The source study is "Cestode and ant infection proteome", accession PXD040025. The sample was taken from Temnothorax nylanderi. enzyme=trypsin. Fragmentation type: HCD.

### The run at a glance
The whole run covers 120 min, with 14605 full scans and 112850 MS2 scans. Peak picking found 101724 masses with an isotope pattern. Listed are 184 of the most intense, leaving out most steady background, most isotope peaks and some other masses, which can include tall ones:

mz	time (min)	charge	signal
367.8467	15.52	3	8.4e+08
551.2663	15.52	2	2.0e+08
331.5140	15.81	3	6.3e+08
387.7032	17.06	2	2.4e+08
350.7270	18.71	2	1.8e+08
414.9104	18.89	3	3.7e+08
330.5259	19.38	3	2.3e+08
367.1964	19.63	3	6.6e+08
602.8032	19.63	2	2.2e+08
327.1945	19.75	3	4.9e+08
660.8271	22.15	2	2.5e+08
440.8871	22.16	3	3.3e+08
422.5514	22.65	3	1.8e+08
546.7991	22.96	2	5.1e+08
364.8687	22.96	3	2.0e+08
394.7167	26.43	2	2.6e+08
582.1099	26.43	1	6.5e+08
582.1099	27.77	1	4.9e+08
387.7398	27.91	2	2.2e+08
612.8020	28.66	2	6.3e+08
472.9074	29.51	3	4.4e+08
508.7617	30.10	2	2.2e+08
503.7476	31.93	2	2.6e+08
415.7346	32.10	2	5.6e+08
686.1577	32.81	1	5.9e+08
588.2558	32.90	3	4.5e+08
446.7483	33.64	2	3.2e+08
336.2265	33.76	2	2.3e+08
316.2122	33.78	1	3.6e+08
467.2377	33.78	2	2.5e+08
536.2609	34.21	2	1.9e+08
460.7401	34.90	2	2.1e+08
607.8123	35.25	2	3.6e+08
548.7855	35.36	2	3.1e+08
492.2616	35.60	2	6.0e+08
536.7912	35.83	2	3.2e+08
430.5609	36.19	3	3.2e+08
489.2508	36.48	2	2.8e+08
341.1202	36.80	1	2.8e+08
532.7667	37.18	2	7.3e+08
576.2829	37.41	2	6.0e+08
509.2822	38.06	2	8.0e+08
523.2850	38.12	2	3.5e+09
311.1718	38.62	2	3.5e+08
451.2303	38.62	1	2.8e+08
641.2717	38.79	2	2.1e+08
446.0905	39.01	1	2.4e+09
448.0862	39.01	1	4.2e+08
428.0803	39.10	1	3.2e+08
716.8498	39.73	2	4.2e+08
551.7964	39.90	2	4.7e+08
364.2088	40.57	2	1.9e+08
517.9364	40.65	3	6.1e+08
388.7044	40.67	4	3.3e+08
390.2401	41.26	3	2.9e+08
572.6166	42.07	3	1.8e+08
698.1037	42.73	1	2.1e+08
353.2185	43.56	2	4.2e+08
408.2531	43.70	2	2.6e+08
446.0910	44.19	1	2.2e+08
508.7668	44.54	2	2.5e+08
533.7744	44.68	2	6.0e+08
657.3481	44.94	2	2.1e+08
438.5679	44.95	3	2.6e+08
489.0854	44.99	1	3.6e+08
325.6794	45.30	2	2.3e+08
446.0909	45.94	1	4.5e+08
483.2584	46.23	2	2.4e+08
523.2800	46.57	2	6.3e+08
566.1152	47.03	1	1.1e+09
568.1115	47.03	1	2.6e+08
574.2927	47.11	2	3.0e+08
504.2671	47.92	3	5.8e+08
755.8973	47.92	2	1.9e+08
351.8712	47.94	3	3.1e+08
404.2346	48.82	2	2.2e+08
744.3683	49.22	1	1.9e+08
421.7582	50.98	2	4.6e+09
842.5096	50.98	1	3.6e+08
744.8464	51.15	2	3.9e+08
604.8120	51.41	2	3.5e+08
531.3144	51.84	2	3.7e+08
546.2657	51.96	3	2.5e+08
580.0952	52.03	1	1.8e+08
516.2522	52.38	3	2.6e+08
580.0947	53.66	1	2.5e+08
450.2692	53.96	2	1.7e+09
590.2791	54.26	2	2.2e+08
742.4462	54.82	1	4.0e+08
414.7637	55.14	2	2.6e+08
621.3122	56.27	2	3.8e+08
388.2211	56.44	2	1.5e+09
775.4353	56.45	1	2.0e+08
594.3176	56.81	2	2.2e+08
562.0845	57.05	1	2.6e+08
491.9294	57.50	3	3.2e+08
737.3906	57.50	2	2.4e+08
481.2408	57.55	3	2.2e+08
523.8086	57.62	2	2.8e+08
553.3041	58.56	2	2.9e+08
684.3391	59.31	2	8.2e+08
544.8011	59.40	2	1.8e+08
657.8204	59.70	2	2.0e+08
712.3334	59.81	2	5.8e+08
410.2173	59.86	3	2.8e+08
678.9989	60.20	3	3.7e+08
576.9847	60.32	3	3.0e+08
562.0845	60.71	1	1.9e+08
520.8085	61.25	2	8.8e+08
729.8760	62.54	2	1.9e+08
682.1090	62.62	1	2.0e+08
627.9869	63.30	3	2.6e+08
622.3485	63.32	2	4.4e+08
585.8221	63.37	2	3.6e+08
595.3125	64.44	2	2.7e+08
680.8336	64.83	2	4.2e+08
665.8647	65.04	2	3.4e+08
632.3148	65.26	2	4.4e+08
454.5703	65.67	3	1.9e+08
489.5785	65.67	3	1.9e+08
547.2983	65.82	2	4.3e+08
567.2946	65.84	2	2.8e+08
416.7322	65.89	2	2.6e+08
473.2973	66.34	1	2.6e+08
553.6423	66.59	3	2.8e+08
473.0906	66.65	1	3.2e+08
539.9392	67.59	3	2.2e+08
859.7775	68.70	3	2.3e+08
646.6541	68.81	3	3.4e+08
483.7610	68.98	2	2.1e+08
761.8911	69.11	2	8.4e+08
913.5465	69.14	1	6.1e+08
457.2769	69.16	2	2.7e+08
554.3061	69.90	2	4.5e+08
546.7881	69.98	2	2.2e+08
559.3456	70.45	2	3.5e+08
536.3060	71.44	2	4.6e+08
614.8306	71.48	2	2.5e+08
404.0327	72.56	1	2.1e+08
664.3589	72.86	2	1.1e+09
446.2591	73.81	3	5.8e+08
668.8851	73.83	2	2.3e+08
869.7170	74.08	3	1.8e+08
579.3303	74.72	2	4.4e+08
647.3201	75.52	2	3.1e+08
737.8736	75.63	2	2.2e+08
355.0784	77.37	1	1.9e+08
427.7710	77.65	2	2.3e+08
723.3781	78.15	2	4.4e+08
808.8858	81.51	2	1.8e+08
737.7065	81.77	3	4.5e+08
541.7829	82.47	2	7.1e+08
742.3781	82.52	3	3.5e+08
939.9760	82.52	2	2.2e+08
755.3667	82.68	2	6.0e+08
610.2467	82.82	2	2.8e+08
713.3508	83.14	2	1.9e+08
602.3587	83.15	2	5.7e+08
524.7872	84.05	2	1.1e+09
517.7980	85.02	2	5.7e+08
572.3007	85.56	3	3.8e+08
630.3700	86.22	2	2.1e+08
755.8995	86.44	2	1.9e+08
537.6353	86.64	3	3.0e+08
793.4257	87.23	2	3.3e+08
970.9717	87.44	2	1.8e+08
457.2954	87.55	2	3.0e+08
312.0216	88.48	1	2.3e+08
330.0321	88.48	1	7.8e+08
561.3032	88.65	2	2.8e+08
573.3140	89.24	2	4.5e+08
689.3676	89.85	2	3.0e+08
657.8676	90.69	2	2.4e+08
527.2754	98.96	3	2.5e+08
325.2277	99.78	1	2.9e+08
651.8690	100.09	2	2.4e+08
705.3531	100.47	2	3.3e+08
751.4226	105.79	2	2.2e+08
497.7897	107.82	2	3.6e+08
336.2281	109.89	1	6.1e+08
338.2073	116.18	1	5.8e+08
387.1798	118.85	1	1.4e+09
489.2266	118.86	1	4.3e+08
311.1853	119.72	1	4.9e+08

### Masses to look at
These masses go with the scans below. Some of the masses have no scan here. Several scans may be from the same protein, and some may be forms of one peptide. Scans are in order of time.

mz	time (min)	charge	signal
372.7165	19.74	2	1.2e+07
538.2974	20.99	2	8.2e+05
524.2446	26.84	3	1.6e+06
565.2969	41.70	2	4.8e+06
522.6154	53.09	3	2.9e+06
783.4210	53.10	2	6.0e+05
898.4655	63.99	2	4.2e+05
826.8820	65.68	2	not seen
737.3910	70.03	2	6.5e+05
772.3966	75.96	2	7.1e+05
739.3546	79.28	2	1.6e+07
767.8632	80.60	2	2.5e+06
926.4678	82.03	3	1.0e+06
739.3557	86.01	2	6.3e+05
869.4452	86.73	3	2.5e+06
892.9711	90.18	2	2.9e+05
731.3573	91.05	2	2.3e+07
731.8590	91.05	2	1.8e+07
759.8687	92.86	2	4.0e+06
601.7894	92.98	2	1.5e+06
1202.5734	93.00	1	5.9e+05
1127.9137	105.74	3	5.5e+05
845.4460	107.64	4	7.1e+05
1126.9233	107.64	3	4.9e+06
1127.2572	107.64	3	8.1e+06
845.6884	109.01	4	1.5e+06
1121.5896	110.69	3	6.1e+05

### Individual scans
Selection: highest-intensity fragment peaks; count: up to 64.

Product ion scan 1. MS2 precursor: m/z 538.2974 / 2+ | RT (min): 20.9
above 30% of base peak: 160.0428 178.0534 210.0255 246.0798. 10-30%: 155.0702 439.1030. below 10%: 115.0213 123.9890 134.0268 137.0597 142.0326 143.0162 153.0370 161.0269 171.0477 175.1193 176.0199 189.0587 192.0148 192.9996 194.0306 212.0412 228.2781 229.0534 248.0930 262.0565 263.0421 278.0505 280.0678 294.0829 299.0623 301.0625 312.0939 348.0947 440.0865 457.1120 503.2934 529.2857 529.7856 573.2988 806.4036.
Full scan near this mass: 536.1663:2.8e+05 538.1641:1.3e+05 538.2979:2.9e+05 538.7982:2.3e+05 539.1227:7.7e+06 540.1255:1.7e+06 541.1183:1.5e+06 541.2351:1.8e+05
Identified fragments:
y1	175.1193
y4	503.2934
y7	806.4036
b5	573.2988
precursor-H2O²⁺	529.2857
precursor-NH3²⁺	529.7856
Hits: {"RLTSDSQLR": "weak"}
From: Mitochondrial enolase superfamily member 1 (LOC112455274, A0A6J1PSM3, Temnothorax curvispinosus), if the peptide is right

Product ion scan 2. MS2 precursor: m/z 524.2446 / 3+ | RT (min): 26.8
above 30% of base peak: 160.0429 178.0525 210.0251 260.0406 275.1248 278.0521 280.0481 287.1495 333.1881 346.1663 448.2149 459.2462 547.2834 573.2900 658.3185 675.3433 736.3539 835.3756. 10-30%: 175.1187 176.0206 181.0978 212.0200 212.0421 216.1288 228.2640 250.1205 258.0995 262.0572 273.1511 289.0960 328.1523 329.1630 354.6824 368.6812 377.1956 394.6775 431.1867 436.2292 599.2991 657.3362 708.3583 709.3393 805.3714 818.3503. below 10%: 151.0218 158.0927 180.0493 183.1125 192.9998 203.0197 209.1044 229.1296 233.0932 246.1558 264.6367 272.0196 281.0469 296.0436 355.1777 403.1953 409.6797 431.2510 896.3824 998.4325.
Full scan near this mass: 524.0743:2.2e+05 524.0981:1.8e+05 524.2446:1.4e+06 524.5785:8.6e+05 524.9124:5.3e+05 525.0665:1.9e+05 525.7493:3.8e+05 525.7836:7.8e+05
Identified fragments:
y1	175.1187
y2	246.1558
y3	333.1881
y4	448.2149
y5	547.2834
y6	675.3433
y7	835.3756
y8	998.4325
b2	275.1248
b3	346.1663
b4	459.2462
b5	573.2900
b5²⁺	287.1495
b6	736.3539
b6²⁺	368.6812
b7	896.3824
y1-NH3	158.0927
y2-NH3	229.1296
y4-NH3	431.1867
y6-H2O	657.3362
y6-NH3	658.3185
y7-NH3	818.3503
y7-NH3²⁺	409.6797
b3-H2O	328.1523
a4	431.2510
a6	708.3583
internal HA	209.1044
internal C[+57.0215]Q	289.0960
internal HAIN	436.2292
Hits: {"HHAINYC[+57.0215]QVDSAR": "very strong"}
From: Mitochondrial enolase superfamily member 1 (LOC112455274, A0A6J1PSM3, Temnothorax curvispinosus)

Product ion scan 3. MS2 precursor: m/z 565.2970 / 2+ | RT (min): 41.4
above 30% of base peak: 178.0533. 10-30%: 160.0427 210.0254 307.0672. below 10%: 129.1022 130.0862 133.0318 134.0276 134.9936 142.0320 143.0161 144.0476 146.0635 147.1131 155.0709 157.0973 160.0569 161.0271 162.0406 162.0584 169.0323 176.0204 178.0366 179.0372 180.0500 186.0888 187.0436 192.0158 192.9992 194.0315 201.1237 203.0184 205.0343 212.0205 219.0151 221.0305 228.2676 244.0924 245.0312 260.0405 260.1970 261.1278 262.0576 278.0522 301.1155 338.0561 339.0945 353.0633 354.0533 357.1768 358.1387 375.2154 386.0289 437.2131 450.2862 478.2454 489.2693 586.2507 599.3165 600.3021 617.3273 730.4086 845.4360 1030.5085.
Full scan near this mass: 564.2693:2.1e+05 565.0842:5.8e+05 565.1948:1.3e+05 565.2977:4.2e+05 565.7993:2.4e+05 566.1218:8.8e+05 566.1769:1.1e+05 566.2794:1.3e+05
Identified fragments:
y1	147.1131
y2	260.1970
y4	489.2693
y5	617.3273
y6	730.4086
y7	845.4360
y9	1030.5085
b2	157.0973
y1-NH3	130.0862
y5-H2O	599.3165
y5-NH3	600.3021
y8-H2O²⁺	478.2454
a2	129.1022
Hits: {"VGQDLQNDIK": "very strong"}
From: Mitochondrial enolase superfamily member 1 (LOC112455274, A0A6J1PSM3, Temnothorax curvispinosus)

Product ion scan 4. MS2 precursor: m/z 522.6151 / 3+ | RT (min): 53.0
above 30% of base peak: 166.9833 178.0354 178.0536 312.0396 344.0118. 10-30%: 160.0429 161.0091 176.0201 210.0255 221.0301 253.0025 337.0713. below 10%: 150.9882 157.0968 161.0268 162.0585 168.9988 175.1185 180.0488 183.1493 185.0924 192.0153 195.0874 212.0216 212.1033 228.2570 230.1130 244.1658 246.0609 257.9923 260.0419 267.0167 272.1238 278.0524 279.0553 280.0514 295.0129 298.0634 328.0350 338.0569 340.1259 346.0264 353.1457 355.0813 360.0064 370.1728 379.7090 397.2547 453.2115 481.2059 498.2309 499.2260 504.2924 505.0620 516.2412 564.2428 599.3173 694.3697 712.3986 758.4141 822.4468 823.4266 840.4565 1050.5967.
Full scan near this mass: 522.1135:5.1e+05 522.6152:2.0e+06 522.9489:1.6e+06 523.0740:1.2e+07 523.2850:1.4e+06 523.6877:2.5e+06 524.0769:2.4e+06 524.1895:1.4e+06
Identified fragments:
y3	397.2547
y5	599.3173
y6	712.3986
y7	840.4565
y9	1050.5967
b5	516.2412
y7-H2O	822.4468
y7-NH3	823.4266
b4-H2O	370.1728
b5-H2O	498.2309
Hits: {"TGTQQPLQLSDHIK": "strong"}
From: Uncharacterized protein LOC112463530 (LOC112463530, A0A6J1QT87, Temnothorax curvispinosus)

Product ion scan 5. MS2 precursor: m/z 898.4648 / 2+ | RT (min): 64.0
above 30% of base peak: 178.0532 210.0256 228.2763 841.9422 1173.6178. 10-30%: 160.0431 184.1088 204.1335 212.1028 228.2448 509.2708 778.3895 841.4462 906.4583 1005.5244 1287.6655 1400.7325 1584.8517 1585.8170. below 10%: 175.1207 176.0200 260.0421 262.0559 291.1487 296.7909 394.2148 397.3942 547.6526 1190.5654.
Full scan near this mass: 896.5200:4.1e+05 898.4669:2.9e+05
Identified fragments:
y2	204.1335
y8	778.3895
y9	906.4583
y10	1005.5244
y12	1173.6178
y13	1287.6655
y14	1400.7325
y16	1584.8517
y17²⁺	841.4462
b2	212.1028
b5	509.2708
b3-H2O	291.1487
a2	184.1088
y17²⁺+i	841.9422
Hits: {"NPPSLNPAVQGSSLTEGK": "very strong"}
From: Eukaryotic translation initiation factor 5 (LOC112458624, A0A6J1Q8X6, Temnothorax curvispinosus)

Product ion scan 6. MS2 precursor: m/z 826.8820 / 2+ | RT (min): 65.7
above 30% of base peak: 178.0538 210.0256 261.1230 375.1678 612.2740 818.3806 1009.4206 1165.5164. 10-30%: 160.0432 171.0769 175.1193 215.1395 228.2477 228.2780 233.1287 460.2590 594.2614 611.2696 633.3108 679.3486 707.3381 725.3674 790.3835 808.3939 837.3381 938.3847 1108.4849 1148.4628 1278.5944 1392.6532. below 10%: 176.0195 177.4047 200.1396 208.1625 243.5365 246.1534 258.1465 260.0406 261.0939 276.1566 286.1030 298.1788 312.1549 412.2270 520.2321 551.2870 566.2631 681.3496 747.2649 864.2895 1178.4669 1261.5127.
Identified fragments:
y1	175.1193
y4	520.2321
y7	837.3381
y8	938.3847
y9	1009.4206
y10	1108.4849
y11	1165.5164
y12	1278.5944
y13	1392.6532
b2	261.1230
b3	375.1678
a2	233.1287
Hits: {"PYNIGVATGEMC[+57.0215]ANR": "very strong"}
From: Mitochondrial enolase superfamily member 1 (LOC112455274, A0A6J1PSM3, Temnothorax curvispinosus)

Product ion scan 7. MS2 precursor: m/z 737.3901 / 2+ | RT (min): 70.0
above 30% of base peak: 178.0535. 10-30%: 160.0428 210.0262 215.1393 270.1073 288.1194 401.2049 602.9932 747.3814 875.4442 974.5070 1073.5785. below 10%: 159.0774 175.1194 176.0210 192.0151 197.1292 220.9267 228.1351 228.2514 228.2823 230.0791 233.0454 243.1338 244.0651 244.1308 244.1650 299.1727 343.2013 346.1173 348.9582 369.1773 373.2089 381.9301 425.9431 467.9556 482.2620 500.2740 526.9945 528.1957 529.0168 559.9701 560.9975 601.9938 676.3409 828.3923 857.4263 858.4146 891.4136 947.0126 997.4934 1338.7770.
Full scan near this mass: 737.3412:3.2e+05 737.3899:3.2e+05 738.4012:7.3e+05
Identified fragments:
y6	676.3409
y7	747.3814
y8	875.4442
y9	974.5070
y10	1073.5785
b2	159.0774
b3	288.1194
b4	401.2049
b5	500.2740
y8-NH3	858.4146
b3-H2O	270.1073
b5-H2O	482.2620
a4	373.2089
internal VQA	299.1727
internal AC[+57.0215]N	346.1173
Hits: {"GTEIVVQAC[+57.0215]NALAK": "very strong"}
From: Mitochondrial enolase superfamily member 1 (LOC112455274, A0A6J1PSM3, Temnothorax curvispinosus)

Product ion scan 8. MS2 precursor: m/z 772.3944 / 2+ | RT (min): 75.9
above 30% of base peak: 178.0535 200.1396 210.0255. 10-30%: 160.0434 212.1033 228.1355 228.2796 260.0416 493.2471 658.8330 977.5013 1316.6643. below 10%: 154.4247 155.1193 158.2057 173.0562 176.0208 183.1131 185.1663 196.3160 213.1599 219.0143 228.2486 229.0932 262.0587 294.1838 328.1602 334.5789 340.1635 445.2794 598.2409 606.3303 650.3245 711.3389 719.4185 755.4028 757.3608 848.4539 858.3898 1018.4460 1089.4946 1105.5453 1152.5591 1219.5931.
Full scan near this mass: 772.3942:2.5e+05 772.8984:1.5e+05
Identified fragments:
y4	493.2471
y5	606.3303
y6	719.4185
y7	848.4539
y8	977.5013
y9	1105.5453
y10	1219.5931
y11	1316.6643
y11²⁺	658.8330
b2	228.1355
y11-NH3²⁺	650.3245
a2	200.1396
internal PNQ	340.1635
internal PNQEEL	711.3389
Hits: {"NLPNQEELINTMK": "very strong"}
From: Uncharacterized protein LOC112463530 (LOC112463530, A0A6J1QT87, Temnothorax curvispinosus)

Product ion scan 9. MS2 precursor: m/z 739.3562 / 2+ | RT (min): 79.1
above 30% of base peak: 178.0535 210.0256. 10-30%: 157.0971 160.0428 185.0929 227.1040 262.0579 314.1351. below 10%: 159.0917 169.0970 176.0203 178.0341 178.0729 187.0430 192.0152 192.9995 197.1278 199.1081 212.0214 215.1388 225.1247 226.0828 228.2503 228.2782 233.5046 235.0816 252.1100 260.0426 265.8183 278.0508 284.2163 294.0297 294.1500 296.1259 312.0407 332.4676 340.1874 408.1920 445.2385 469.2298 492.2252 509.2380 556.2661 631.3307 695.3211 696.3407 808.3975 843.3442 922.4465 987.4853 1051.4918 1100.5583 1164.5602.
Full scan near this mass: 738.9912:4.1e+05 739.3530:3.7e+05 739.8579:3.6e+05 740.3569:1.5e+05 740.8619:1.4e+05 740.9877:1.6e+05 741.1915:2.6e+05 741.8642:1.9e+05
Identified fragments:
y2	294.1500
y3	408.1920
y4	509.2380
y5	695.3211
y6	808.3975
y7	922.4465
y8	1051.4918
y9	1164.5602
b2	185.0929
b3	314.1351
b5	556.2661
y4-CH4SO	445.2385
y8-CH4SO	987.4853
b3-H2O	296.1259
a2	157.0971
internal PEL	340.1874
internal PELE	469.2298
imm W	159.0917
Hits: {"SPELENLWTNM[+15.9949]K": "very strong"}
From: Uncharacterized protein LOC112463530 (LOC112463530, A0A6J1QT87, Temnothorax curvispinosus)

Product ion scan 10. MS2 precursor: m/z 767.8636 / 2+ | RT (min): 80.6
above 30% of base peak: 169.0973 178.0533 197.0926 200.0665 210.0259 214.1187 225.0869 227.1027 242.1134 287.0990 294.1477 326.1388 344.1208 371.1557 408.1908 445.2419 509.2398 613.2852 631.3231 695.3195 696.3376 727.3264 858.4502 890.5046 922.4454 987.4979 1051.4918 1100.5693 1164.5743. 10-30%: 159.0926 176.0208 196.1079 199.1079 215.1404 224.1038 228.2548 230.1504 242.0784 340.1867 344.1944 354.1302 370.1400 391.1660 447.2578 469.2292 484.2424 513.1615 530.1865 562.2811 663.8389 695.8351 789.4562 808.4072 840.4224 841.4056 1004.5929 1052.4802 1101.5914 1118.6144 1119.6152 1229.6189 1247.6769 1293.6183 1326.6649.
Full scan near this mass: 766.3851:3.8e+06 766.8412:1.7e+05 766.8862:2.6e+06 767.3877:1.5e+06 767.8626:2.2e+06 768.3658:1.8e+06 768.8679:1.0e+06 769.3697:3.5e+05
Relative to scan 9, the neutral mass is about 57.01 Da heavier. The peaks in common include scan 9's y2, y3, y4, y5, y6, y7, y8 and y9. Shifted by that mass: that scan's b2 to 242.1134, b3 to 371.1557, b5 to 613.2852.
Identified fragments:
y2	294.1477
y3	408.1908
y4	509.2398
y5	695.3195
y6	808.4072
y7	922.4454
y8	1051.4918
y9	1164.5743
y10	1293.6183
y11²⁺	695.8351
b2	242.1134
b3	371.1557
b4	484.2424
b5	613.2852
b6	727.3264
b7	840.4224
y2-CH4SO	230.1504
y3-CH4SO	344.1944
y3-NH3	391.1660
y4-CH4SO	445.2419
y5-CH4SO	631.3231
y7-CH4SO	858.4502
y8-CH4SO	987.4979
y9-CH4SO	1100.5693
y10-CH4SO	1229.6189
y11-CH4SO	1326.6649
y11-CH4SO²⁺	663.8389
b2-H2O	224.1038
a2	214.1187
internal PEL	340.1867
internal PELE	469.2292
imm W	159.0926
y11²⁺+i	696.3376
Hits: {"[+57.0215]-SPELENLWTNM[+15.9949]K": "strong"}
From: Uncharacterized protein LOC112463530 (LOC112463530, A0A6J1QT87, Temnothorax curvispinosus)

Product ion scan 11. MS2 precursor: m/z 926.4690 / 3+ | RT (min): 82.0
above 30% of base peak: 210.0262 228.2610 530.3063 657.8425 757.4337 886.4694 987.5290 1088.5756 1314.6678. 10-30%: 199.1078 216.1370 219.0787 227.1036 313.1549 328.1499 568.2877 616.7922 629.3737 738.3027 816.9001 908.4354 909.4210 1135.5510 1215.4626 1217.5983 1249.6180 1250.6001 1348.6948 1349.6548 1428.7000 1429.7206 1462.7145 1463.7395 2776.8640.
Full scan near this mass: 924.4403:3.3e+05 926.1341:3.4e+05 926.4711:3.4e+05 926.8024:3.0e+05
Identified fragments:
y4	530.3063
y5	629.3737
y6	757.4337
y7	886.4694
y8	987.5290
y9	1088.5756
y10	1217.5983
y11	1314.6678
y11²⁺	657.8425
y12	1428.7000
b2	216.1370
b8	908.4354
b10	1135.5510
b10²⁺	568.2877
b11	1249.6180
b12	1348.6948
b13	1462.7145
b2-NH3	199.1078
b11-NH3²⁺	616.7922
internal PE	227.1036
internal PET	328.1499
Hits: {"SKLSETFDNLNVNPETTEQVNQLR isolated at M+1": "very strong"}
From: Uncharacterized protein LOC112463530 (LOC112463530, A0A6J1QT87, Temnothorax curvispinosus)

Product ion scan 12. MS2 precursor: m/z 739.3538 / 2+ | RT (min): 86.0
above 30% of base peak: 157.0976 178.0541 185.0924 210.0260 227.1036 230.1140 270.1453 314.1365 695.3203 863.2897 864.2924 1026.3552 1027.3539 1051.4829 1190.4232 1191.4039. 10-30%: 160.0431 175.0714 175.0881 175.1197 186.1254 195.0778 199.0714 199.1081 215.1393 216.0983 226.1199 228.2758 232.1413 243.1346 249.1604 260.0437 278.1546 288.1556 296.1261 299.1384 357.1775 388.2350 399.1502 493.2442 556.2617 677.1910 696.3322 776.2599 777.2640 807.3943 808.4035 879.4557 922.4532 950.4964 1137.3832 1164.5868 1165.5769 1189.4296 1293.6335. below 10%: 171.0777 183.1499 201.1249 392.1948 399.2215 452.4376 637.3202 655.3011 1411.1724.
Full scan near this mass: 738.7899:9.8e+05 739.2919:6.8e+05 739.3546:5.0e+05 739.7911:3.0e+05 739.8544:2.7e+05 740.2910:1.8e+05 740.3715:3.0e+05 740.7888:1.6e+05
Same precursor as scan 9, but 7 min later. A modification may sit on another residue here, which would move the fragments between the two sites. Recurring here: that scan's b2, b3, b5, y5, y6, y7 and y8.
Identified fragments:
y2	278.1546
y3	392.1948
y4	493.2442
y5	695.3203
y6	808.4035
y7	922.4532
y8	1051.4829
y9	1164.5868
y10	1293.6335
b2	185.0924
b3	314.1365
b5	556.2617
b3-H2O	296.1261
a2	157.0976
internal LEN	357.1775
Hits: {"SPELENLW[+15.9949]TNMK": "very strong"}
From: Uncharacterized protein LOC112463530 (LOC112463530, A0A6J1QT87, Temnothorax curvispinosus)

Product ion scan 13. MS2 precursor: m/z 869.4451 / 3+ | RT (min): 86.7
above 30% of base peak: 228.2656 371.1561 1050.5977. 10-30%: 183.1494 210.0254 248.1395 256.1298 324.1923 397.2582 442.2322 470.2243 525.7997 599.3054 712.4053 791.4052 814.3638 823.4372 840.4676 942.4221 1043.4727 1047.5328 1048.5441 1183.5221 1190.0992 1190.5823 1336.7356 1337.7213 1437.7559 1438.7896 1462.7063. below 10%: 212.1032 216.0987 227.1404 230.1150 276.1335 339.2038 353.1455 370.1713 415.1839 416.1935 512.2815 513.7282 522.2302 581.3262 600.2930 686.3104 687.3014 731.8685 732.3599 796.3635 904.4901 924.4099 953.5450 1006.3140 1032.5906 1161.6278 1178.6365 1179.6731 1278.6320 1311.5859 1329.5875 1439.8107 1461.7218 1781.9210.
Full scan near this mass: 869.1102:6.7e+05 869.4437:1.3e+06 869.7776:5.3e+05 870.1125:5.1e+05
Compared with scan 4, the neutral mass is about 1040.49 Da heavier. Recurring here: that scan's y3, y5, y6, y7 and y9.
Identified fragments:
y3	397.2582
y4	512.2815
y5	599.3054
y6	712.4053
y7	840.4676
y8	953.5450
y9	1050.5977
y9²⁺	525.7997
y10	1178.6365
b5	470.2243
y7-NH3	823.4372
y9-H2O	1032.5906
y10-NH3	1161.6278
y10-NH3²⁺	581.3262
a5	442.2322
internal PAS	256.1298
internal QPL	339.2038
internal PASD	371.1561
Hits: {"VPASDVESQQTGTQQPLQLSDHIK": "strong"}
From: Uncharacterized protein LOC112463530 (LOC112463530, A0A6J1QT87, Temnothorax curvispinosus)

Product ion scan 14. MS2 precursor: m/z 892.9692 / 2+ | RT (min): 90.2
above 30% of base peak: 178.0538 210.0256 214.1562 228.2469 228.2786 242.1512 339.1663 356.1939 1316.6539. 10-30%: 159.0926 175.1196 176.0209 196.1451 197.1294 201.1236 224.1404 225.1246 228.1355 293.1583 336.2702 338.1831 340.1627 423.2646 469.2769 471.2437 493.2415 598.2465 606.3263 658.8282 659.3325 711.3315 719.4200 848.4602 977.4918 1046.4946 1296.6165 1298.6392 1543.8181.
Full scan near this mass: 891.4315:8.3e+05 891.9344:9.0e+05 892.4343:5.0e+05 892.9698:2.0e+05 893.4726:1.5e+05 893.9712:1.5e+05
Against scan 8, the neutral mass is about 241.15 Da heavier. Shared peaks include scan 8's y4, y5, y6, y7, y8, y11 and y11²⁺. Moved by the same mass: that scan's b2 to 469.2769 (b4 here).
Identified fragments:
y4	493.2415
y5	606.3263
y6	719.4200
y7	848.4602
y8	977.4918
y11	1316.6539
y11²⁺	658.8282
b2	242.1512
b3	356.1939
b4	469.2769
y11-H2O	1298.6392
b2-H2O	224.1404
b2-NH3	225.1246
b3-H2O	338.1831
b3-NH3	339.1663
a2	214.1562
internal LN	228.1355
internal PNQ	340.1627
internal PNQEE	598.2465
internal PNQEEL	711.3315
y11²⁺+i	659.3325
Hits: {"QLNLPNQEELINTMK": "very strong"}
From: Uncharacterized protein LOC112463530 (LOC112463530, A0A6J1QT87, Temnothorax curvispinosus)

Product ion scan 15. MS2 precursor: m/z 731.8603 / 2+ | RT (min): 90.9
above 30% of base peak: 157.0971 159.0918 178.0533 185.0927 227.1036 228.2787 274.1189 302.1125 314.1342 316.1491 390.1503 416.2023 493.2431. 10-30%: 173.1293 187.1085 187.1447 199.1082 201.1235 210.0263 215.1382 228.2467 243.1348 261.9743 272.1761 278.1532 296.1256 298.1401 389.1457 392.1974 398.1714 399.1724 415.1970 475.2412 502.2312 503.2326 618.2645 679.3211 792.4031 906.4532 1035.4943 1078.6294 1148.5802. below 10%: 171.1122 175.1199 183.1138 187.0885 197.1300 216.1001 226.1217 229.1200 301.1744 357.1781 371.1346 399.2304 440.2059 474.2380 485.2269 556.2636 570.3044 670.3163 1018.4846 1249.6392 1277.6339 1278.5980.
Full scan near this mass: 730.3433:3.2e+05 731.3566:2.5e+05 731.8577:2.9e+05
Identified fragments:
y2	278.1532
y3	392.1974
y4	493.2431
y5	679.3211
y6	792.4031
y7	906.4532
y8	1035.4943
y9	1148.5802
y10	1277.6339
b2	185.0927
b3	314.1342
b5	556.2636
b6	670.3163
y4-H2O	475.2412
y8-NH3	1018.4846
b3-H2O	296.1256
a2	157.0971
internal LEN	357.1781
imm W	159.0918
Hits: {"SPELENLWTNMK isolated at M+1": "very strong"}
From: Uncharacterized protein LOC112463530 (LOC112463530, A0A6J1QT87, Temnothorax curvispinosus)

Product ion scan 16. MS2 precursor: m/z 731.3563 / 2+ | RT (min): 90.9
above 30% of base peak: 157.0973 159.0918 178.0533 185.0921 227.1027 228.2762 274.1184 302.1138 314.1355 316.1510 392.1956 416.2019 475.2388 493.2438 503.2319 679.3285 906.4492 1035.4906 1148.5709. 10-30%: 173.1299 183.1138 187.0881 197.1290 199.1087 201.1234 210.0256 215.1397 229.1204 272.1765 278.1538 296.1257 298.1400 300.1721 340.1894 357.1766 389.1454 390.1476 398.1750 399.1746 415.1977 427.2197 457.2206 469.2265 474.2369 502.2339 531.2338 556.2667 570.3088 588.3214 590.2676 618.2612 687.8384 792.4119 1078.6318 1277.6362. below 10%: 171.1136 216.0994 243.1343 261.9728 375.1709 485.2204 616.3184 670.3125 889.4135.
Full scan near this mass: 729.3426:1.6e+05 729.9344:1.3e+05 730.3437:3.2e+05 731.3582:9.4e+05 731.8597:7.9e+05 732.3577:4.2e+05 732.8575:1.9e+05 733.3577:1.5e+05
Against scan 12, this peptide measures about 15.99 Da lighter. The peaks in common include scan 12's b2, b3, b5, y2, y3 and y4. Shifted by that mass: scan 12's y5 to 679.3285, y6 to 792.4119, y7 to 906.4492, y8 to 1035.4906, y9 to 1148.5709.
Identified fragments:
y2	278.1538
y3	392.1956
y4	493.2438
y5	679.3285
y6	792.4119
y7	906.4492
y8	1035.4906
y9	1148.5709
y10	1277.6362
y11²⁺	687.8384
b2	185.0921
b3	314.1355
b4	427.2197
b5	556.2667
b6	670.3125
y3-NH3	375.1709
y4-H2O	475.2388
y7-NH3	889.4135
b3-H2O	296.1257
a2	157.0973
internal PE-CO	199.1087
internal EL-CO	215.1397
internal TN	216.0994
internal PE	227.1027
internal EL	243.1343
internal LW-CO	272.1765
internal LW	300.1721
internal PEL	340.1894
internal LEN	357.1766
internal PELE	469.2265
imm W	159.0918
Hits: {"SPELENLWTNMK": "very strong"}
From: Uncharacterized protein LOC112463530 (LOC112463530, A0A6J1QT87, Temnothorax curvispinosus)

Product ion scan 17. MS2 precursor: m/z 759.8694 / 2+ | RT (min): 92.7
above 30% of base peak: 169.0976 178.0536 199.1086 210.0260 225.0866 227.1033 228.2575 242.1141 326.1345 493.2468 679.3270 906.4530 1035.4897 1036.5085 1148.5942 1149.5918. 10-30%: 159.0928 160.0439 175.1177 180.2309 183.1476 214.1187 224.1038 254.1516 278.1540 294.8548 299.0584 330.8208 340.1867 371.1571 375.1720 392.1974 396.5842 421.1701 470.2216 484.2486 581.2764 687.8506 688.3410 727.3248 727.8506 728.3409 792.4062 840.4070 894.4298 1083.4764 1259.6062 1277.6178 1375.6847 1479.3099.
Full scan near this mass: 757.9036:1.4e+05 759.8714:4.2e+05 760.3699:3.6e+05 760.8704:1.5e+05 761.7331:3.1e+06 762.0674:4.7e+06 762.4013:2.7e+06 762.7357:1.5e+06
Against scan 16, this peptide measures about 57.03 Da heavier. The peaks in common include scan 16's y4, y5, y6, y7, y8, y9, y10 and y11²⁺. Shifted by that mass: that scan's b2 to 242.1141, b3 to 371.1571, b4 to 484.2486, b6 to 727.3248.
Identified fragments:
y2	278.1540
y3	392.1974
y4	493.2468
y5	679.3270
y6	792.4062
y7	906.4530
y8	1035.4897
y9	1148.5942
y10	1277.6178
y11²⁺	687.8506
b2	242.1141
b3	371.1571
b4	484.2486
b6	727.3248
b7	840.4070
y3-NH3	375.1720
y10-H2O	1259.6062
b2-H2O	224.1038
a2	214.1187
internal PE-CO	199.1086
internal PE	227.1033
internal PEL	340.1867
imm W	159.0928
y9+i	1149.5918
Hits: {"[+57.0215]-SPELENLWTNMK": "strong"}
From: Uncharacterized protein LOC112463530 (LOC112463530, A0A6J1QT87, Temnothorax curvispinosus)

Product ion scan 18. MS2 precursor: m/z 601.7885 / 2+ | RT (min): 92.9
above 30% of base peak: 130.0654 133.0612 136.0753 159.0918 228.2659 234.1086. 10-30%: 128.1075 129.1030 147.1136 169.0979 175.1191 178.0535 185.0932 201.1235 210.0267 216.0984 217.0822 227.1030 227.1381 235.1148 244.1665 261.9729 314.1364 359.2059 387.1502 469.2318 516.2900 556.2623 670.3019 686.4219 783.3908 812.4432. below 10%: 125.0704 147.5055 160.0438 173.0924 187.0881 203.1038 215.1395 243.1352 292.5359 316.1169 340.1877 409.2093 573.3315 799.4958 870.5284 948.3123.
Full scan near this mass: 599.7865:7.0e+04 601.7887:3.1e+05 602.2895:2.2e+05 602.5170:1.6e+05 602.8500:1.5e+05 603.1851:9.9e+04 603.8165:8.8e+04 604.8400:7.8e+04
Compared with scan 16, the neutral mass is about 259.14 Da lighter. Recurring here: that scan's b2, b3, b5 and b6. Moved by the same mass: scan 16's y3 to 133.0612 (y1 here), y4 to 234.1086 (y2 here).
Identified fragments:
y1	133.0612
y2	234.1086
b2	185.0932
b3	314.1364
b5	556.2623
b6	670.3019
b7	783.3908
y2-H2O	216.0984
y2-NH3	217.0822
b4-H2O	409.2093
internal PEL	340.1877
internal PELE	469.2318
imm W	159.0918
y2+i	235.1148
Hits: {"SPELENLWTN": "very strong"}
From: Uncharacterized protein LOC112463530 (LOC112463530, A0A6J1QT87, Temnothorax curvispinosus)

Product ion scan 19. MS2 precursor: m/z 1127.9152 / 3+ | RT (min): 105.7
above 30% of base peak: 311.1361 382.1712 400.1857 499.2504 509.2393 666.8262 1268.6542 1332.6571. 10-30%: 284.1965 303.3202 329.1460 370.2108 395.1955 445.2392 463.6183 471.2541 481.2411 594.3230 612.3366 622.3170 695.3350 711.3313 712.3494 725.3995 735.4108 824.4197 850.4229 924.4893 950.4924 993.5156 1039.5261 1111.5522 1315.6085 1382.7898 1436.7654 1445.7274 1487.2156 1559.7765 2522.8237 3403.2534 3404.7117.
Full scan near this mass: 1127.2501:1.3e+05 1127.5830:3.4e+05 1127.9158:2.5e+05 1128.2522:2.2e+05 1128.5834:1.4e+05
Identified fragments:
y3	395.1955
y4	509.2393
y5	622.3170
y6	735.4108
y11	1332.6571
y11²⁺	666.8262
y12	1445.7274
y13	1559.7765
b3	329.1460
b4	400.1857
b5	499.2504
b6	612.3366
y4-CH4SO	445.2392
y11-CH4SO	1268.6542
y11-NH3	1315.6085
b3-H2O	311.1361
b4-H2O	382.1712
b5-H2O	481.2411
b6-H2O	594.3230
b10-H2O	993.5156
a5	471.2541
internal AVI	284.1965
internal QLQ	370.2108
internal PNQEEL	711.3313
Hits: {"EAQAVINN[+0.9840]LGAQLQQQLNLPNQEELINTM[+15.9949]K isolated at M+2": "very weak", "EAQAVIN[+0.9840]NLGAQLQQQLNLPNQEELINTM[+15.9949]K isolated at M+2": "very weak", "EAQAVINNLGAQLQ[+0.9840]QQLNLPNQEELINTM[+15.9949]K isolated at M+2": "very weak", "EAQAVINNLGAQLQQ[+0.9840]QLNLPNQEELINTM[+15.9949]K isolated at M+2": "very weak"}
From: Uncharacterized protein LOC112463530 (LOC112463530, A0A6J1QT87, Temnothorax curvispinosus), if the peptide is right

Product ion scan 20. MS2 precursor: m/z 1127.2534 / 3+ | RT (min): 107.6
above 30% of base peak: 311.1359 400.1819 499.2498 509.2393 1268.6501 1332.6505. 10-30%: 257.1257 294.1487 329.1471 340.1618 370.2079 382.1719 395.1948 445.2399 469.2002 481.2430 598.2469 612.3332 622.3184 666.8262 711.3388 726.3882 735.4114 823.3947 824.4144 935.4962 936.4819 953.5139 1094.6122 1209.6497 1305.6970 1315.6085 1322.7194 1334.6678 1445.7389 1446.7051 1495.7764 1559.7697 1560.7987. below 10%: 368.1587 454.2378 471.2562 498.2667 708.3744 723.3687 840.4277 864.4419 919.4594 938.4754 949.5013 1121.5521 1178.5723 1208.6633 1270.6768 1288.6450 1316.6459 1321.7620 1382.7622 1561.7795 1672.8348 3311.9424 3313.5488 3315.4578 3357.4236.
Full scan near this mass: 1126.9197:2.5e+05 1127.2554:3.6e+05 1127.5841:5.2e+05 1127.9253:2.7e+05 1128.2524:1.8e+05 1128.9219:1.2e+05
Identified fragments:
y2	294.1487
y3	395.1948
y4	509.2393
y5	622.3184
y6	735.4114
y7	864.4419
y9	1121.5521
y11	1332.6505
y11²⁺	666.8262
y12	1445.7389
y12²⁺	723.3687
y13	1559.7697
y14	1672.8348
b3	329.1471
b4	400.1819
b5	499.2498
b6	612.3332
b7	726.3882
b8	840.4277
b9	953.5139
b13	1322.7194
y4-CH4SO	445.2399
y11-CH4SO	1268.6501
y11-NH3	1315.6085
y13-CH4SO	1495.7764
b3-H2O	311.1359
b4-H2O	382.1719
b5-H2O	481.2430
b7-H2O	708.3744
b8-NH3	823.3947
b9-H2O	935.4962
b9-NH3	936.4819
b13-NH3	1305.6970
b15-H2O	1560.7987
b15-NH3	1561.7795
a5	471.2562
internal QQ	257.1257
internal PNQ	340.1618
internal QLQ	370.2079
internal QLQQ	498.2667
internal PNQEE	598.2469
Hits: {"EAQAVINNLGAQLQQQLNLPNQEELINTM[+15.9949]K isolated at M+1": "strong"}
From: Uncharacterized protein LOC112463530 (LOC112463530, A0A6J1QT87, Temnothorax curvispinosus)

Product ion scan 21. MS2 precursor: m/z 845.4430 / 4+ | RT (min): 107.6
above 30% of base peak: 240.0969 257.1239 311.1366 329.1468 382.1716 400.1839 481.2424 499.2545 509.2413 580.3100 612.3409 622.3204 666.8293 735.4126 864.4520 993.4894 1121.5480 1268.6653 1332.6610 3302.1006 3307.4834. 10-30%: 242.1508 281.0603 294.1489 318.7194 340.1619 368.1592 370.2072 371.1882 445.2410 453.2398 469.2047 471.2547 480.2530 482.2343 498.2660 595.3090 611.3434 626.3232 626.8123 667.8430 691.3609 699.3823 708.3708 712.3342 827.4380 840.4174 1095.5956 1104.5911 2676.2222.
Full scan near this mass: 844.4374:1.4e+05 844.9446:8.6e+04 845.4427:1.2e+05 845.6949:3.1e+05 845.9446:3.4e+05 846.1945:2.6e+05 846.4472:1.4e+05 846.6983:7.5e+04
Identified fragments:
y2	294.1489
y4	509.2413
y5	622.3204
y6	735.4126
y7	864.4520
y8	993.4894
y9	1121.5480
y11	1332.6610
y11²⁺	666.8293
b3	329.1468
b4	400.1839
b5	499.2545
b6	612.3409
b8	840.4174
y4-CH4SO	445.2410
b3-H2O	311.1366
b4-H2O	382.1716
b5-H2O	481.2424
b6-NH3	595.3090
b7-H2O	708.3708
a5	471.2547
internal QL	242.1508
internal QQ	257.1239
internal PNQ	340.1619
internal QLQ	370.2072
internal PNQE	469.2047
internal QLQQ	498.2660
Hits: {"EAQAVINNLGAQLQQQLNLPNQEELINTM[+15.9949]K": "strong"}
From: Uncharacterized protein LOC112463530 (LOC112463530, A0A6J1QT87, Temnothorax curvispinosus)

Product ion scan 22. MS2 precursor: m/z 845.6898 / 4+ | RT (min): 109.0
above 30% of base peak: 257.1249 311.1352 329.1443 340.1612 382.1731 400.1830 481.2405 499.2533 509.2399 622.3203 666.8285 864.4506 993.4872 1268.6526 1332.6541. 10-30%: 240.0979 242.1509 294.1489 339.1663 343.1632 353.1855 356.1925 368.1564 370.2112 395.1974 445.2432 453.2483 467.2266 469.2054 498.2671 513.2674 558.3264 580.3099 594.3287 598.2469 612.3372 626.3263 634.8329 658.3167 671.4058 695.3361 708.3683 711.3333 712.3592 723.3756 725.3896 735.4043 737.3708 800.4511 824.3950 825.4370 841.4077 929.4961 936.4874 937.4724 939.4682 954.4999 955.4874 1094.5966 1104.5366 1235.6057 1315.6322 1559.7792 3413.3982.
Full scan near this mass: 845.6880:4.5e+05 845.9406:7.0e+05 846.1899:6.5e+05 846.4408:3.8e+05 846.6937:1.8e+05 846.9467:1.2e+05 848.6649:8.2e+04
Relative to scan 21, this peptide measures about 0.99 Da heavier. Recurring here: that scan's y2, y4, y5, y6, y7, y8, y11 and y11²⁺. Moved by the same mass: that scan's b8 to 841.4077.
Identified fragments:
y2	294.1489
y3	395.1974
y4	509.2399
y5	622.3203
y6	735.4043
y7	864.4506
y8	993.4872
y10	1235.6057
y11	1332.6541
y11²⁺	666.8285
y12²⁺	723.3756
y13	1559.7792
b3	329.1443
b4	400.1830
b5	499.2533
b6	612.3372
b8	841.4077
b9	954.4999
y4-CH4SO	445.2432
y5-CH4SO	558.3264
y6-CH4SO	671.4058
y7-CH4SO	800.4511
y8-CH4SO	929.4961
y9-NH3	1104.5366
y11-CH4SO	1268.6526
y11-NH3	1315.6322
y11-CH4SO²⁺	634.8329
y11-NH3²⁺	658.3167
b3-H2O	311.1352
b4-H2O	382.1731
b5-H2O	481.2405
b6-H2O	594.3287
b7-H2O	708.3683
b9-H2O	936.4874
b9-NH3	937.4724
internal QL	242.1509
internal QQ	257.1249
internal PNQ	340.1612
internal INN[+0.9840]	343.1632
internal QLN	356.1925
internal QLQ	370.2112
internal LPNQ	453.2483
internal PNQE	469.2054
internal QLQQ	498.2671
internal PNQEE	598.2469
internal PNQEEL	711.3333
Hits: {"EAQAVINN[+0.9840]LGAQLQQQLNLPNQEELINTM[+15.9949]K": "moderate", "EAQAVIN[+0.9840]NLGAQLQQQLNLPNQEELINTM[+15.9949]K": "very weak"}
Same sequence; the site is what is uncertain.
From: Uncharacterized protein LOC112463530 (LOC112463530, A0A6J1QT87, Temnothorax curvispinosus)

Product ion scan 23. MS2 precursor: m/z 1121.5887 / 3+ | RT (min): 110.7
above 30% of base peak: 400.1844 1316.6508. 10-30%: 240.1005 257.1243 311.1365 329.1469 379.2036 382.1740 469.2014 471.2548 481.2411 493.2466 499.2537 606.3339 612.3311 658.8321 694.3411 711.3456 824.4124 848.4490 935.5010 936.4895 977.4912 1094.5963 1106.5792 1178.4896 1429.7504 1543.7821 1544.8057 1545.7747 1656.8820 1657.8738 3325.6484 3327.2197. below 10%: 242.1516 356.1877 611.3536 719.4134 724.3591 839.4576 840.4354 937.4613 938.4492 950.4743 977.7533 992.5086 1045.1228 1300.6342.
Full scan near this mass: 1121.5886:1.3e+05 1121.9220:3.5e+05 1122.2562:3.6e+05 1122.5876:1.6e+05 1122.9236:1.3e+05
Compared with scan 21, this peptide measures about 16.00 Da lighter. Shared peaks include scan 21's b3, b4, b5, b6 and b8. Moved by the same mass: scan 21's y4 to 493.2466, y5 to 606.3339, y6 to 719.4134, y7 to 848.4490, y8 to 977.4912.
Identified fragments:
y3	379.2036
y4	493.2466
y5	606.3339
y6	719.4134
y7	848.4490
y8	977.4912
y11	1316.6508
y11²⁺	658.8321
y12	1429.7504
y13	1543.7821
y14	1656.8820
b3	329.1469
b4	400.1844
b5	499.2537
b6	612.3311
b8	840.4354
b3-H2O	311.1365
b4-H2O	382.1740
b5-H2O	481.2411
b9-H2O	935.5010
b9-NH3	936.4895
b10-H2O	992.5086
a5	471.2548
internal QL	242.1516
internal QQ	257.1243
y14+i	1657.8738
Hits: {"EAQAVINNLGAQLQQQLNLPNQEELINTMK": "very strong"}
From: Uncharacterized protein LOC112463530 (LOC112463530, A0A6J1QT87, Temnothorax curvispinosus)

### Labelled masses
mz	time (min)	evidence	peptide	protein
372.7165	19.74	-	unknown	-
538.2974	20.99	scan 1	RLTSDSQLR (only a guess)	Mitochondrial enolase superfamily member 1 (A0A6J1PSM3), if the peptide is right
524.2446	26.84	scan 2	HHAINYC[+57.0215]QVDSAR	Mitochondrial enolase superfamily member 1 (A0A6J1PSM3)
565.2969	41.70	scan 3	VGQDLQNDIK	Mitochondrial enolase superfamily member 1 (A0A6J1PSM3)
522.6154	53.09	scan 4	TGTQQPLQLSDHIK	Uncharacterized protein LOC112463530 (A0A6J1QT87)
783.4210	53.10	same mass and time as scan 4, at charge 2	TGTQQPLQLSDHIK	Uncharacterized protein LOC112463530 (A0A6J1QT87)
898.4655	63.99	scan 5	NPPSLNPAVQGSSLTEGK	Eukaryotic translation initiation factor 5 (A0A6J1Q8X6)
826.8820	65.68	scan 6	PYNIGVATGEMC[+57.0215]ANR	Mitochondrial enolase superfamily member 1 (A0A6J1PSM3)
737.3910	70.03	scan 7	GTEIVVQAC[+57.0215]NALAK	Mitochondrial enolase superfamily member 1 (A0A6J1PSM3)
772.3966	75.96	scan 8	NLPNQEELINTMK	Uncharacterized protein LOC112463530 (A0A6J1QT87)
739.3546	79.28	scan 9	SPELENLWTNM[+15.9949]K	Uncharacterized protein LOC112463530 (A0A6J1QT87)
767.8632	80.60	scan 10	[+57.0215]-SPELENLWTNM[+15.9949]K	Uncharacterized protein LOC112463530 (A0A6J1QT87)
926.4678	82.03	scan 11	SKLSETFDNLNVNPETTEQVNQLR isolated at M+1	Uncharacterized protein LOC112463530 (A0A6J1QT87)
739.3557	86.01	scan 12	SPELENLW[+15.9949]TNMK	Uncharacterized protein LOC112463530 (A0A6J1QT87)
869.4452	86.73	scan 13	VPASDVESQQTGTQQPLQLSDHIK	Uncharacterized protein LOC112463530 (A0A6J1QT87)
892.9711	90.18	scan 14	QLNLPNQEELINTMK	Uncharacterized protein LOC112463530 (A0A6J1QT87)
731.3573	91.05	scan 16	SPELENLWTNMK	Uncharacterized protein LOC112463530 (A0A6J1QT87)
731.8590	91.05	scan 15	SPELENLWTNMK isolated at M+1	Uncharacterized protein LOC112463530 (A0A6J1QT87)
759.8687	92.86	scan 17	[+57.0215]-SPELENLWTNMK	Uncharacterized protein LOC112463530 (A0A6J1QT87)
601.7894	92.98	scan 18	SPELENLWTN	Uncharacterized protein LOC112463530 (A0A6J1QT87)
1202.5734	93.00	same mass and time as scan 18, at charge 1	SPELENLWTN	Uncharacterized protein LOC112463530 (A0A6J1QT87)
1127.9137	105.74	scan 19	EAQAVINN[+0.9840]LGAQLQQQLNLPNQEELINTM[+15.9949]K isolated at M+2 (only a guess)	Uncharacterized protein LOC112463530 (A0A6J1QT87), if the peptide is right
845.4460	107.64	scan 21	EAQAVINNLGAQLQQQLNLPNQEELINTM[+15.9949]K	Uncharacterized protein LOC112463530 (A0A6J1QT87)
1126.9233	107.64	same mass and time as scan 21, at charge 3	EAQAVINNLGAQLQQQLNLPNQEELINTM[+15.9949]K	Uncharacterized protein LOC112463530 (A0A6J1QT87)
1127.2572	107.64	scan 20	EAQAVINNLGAQLQQQLNLPNQEELINTM[+15.9949]K isolated at M+1	Uncharacterized protein LOC112463530 (A0A6J1QT87)
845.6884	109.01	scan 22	EAQAVINN[+0.9840]LGAQLQQQLNLPNQEELINTM[+15.9949]K (site uncertain)	Uncharacterized protein LOC112463530 (A0A6J1QT87)
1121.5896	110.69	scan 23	EAQAVINNLGAQLQQQLNLPNQEELINTMK	Uncharacterized protein LOC112463530 (A0A6J1QT87)

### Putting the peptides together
- Scans 2, 3, 6 and 7: 4 peptides of Mitochondrial enolase superfamily member 1 (LOC112455274, A0A6J1PSM3, Temnothorax curvispinosus). These scans cover residues 72-85, 234-243, 307-321 and 330-342 of its 460 residues. Scan 1 may belong here too.
- Scans 4, 8, 9, 10, 11, 12, 13, 14, 15, 16, 17, 18, 20, 21, 22 and 23: 8 peptides of Uncharacterized protein LOC112463530 (LOC112463530, A0A6J1QT87, Temnothorax curvispinosus). These scans cover residues 21-74 and 99-134 of its 199 residues. Scan 19 may belong here too.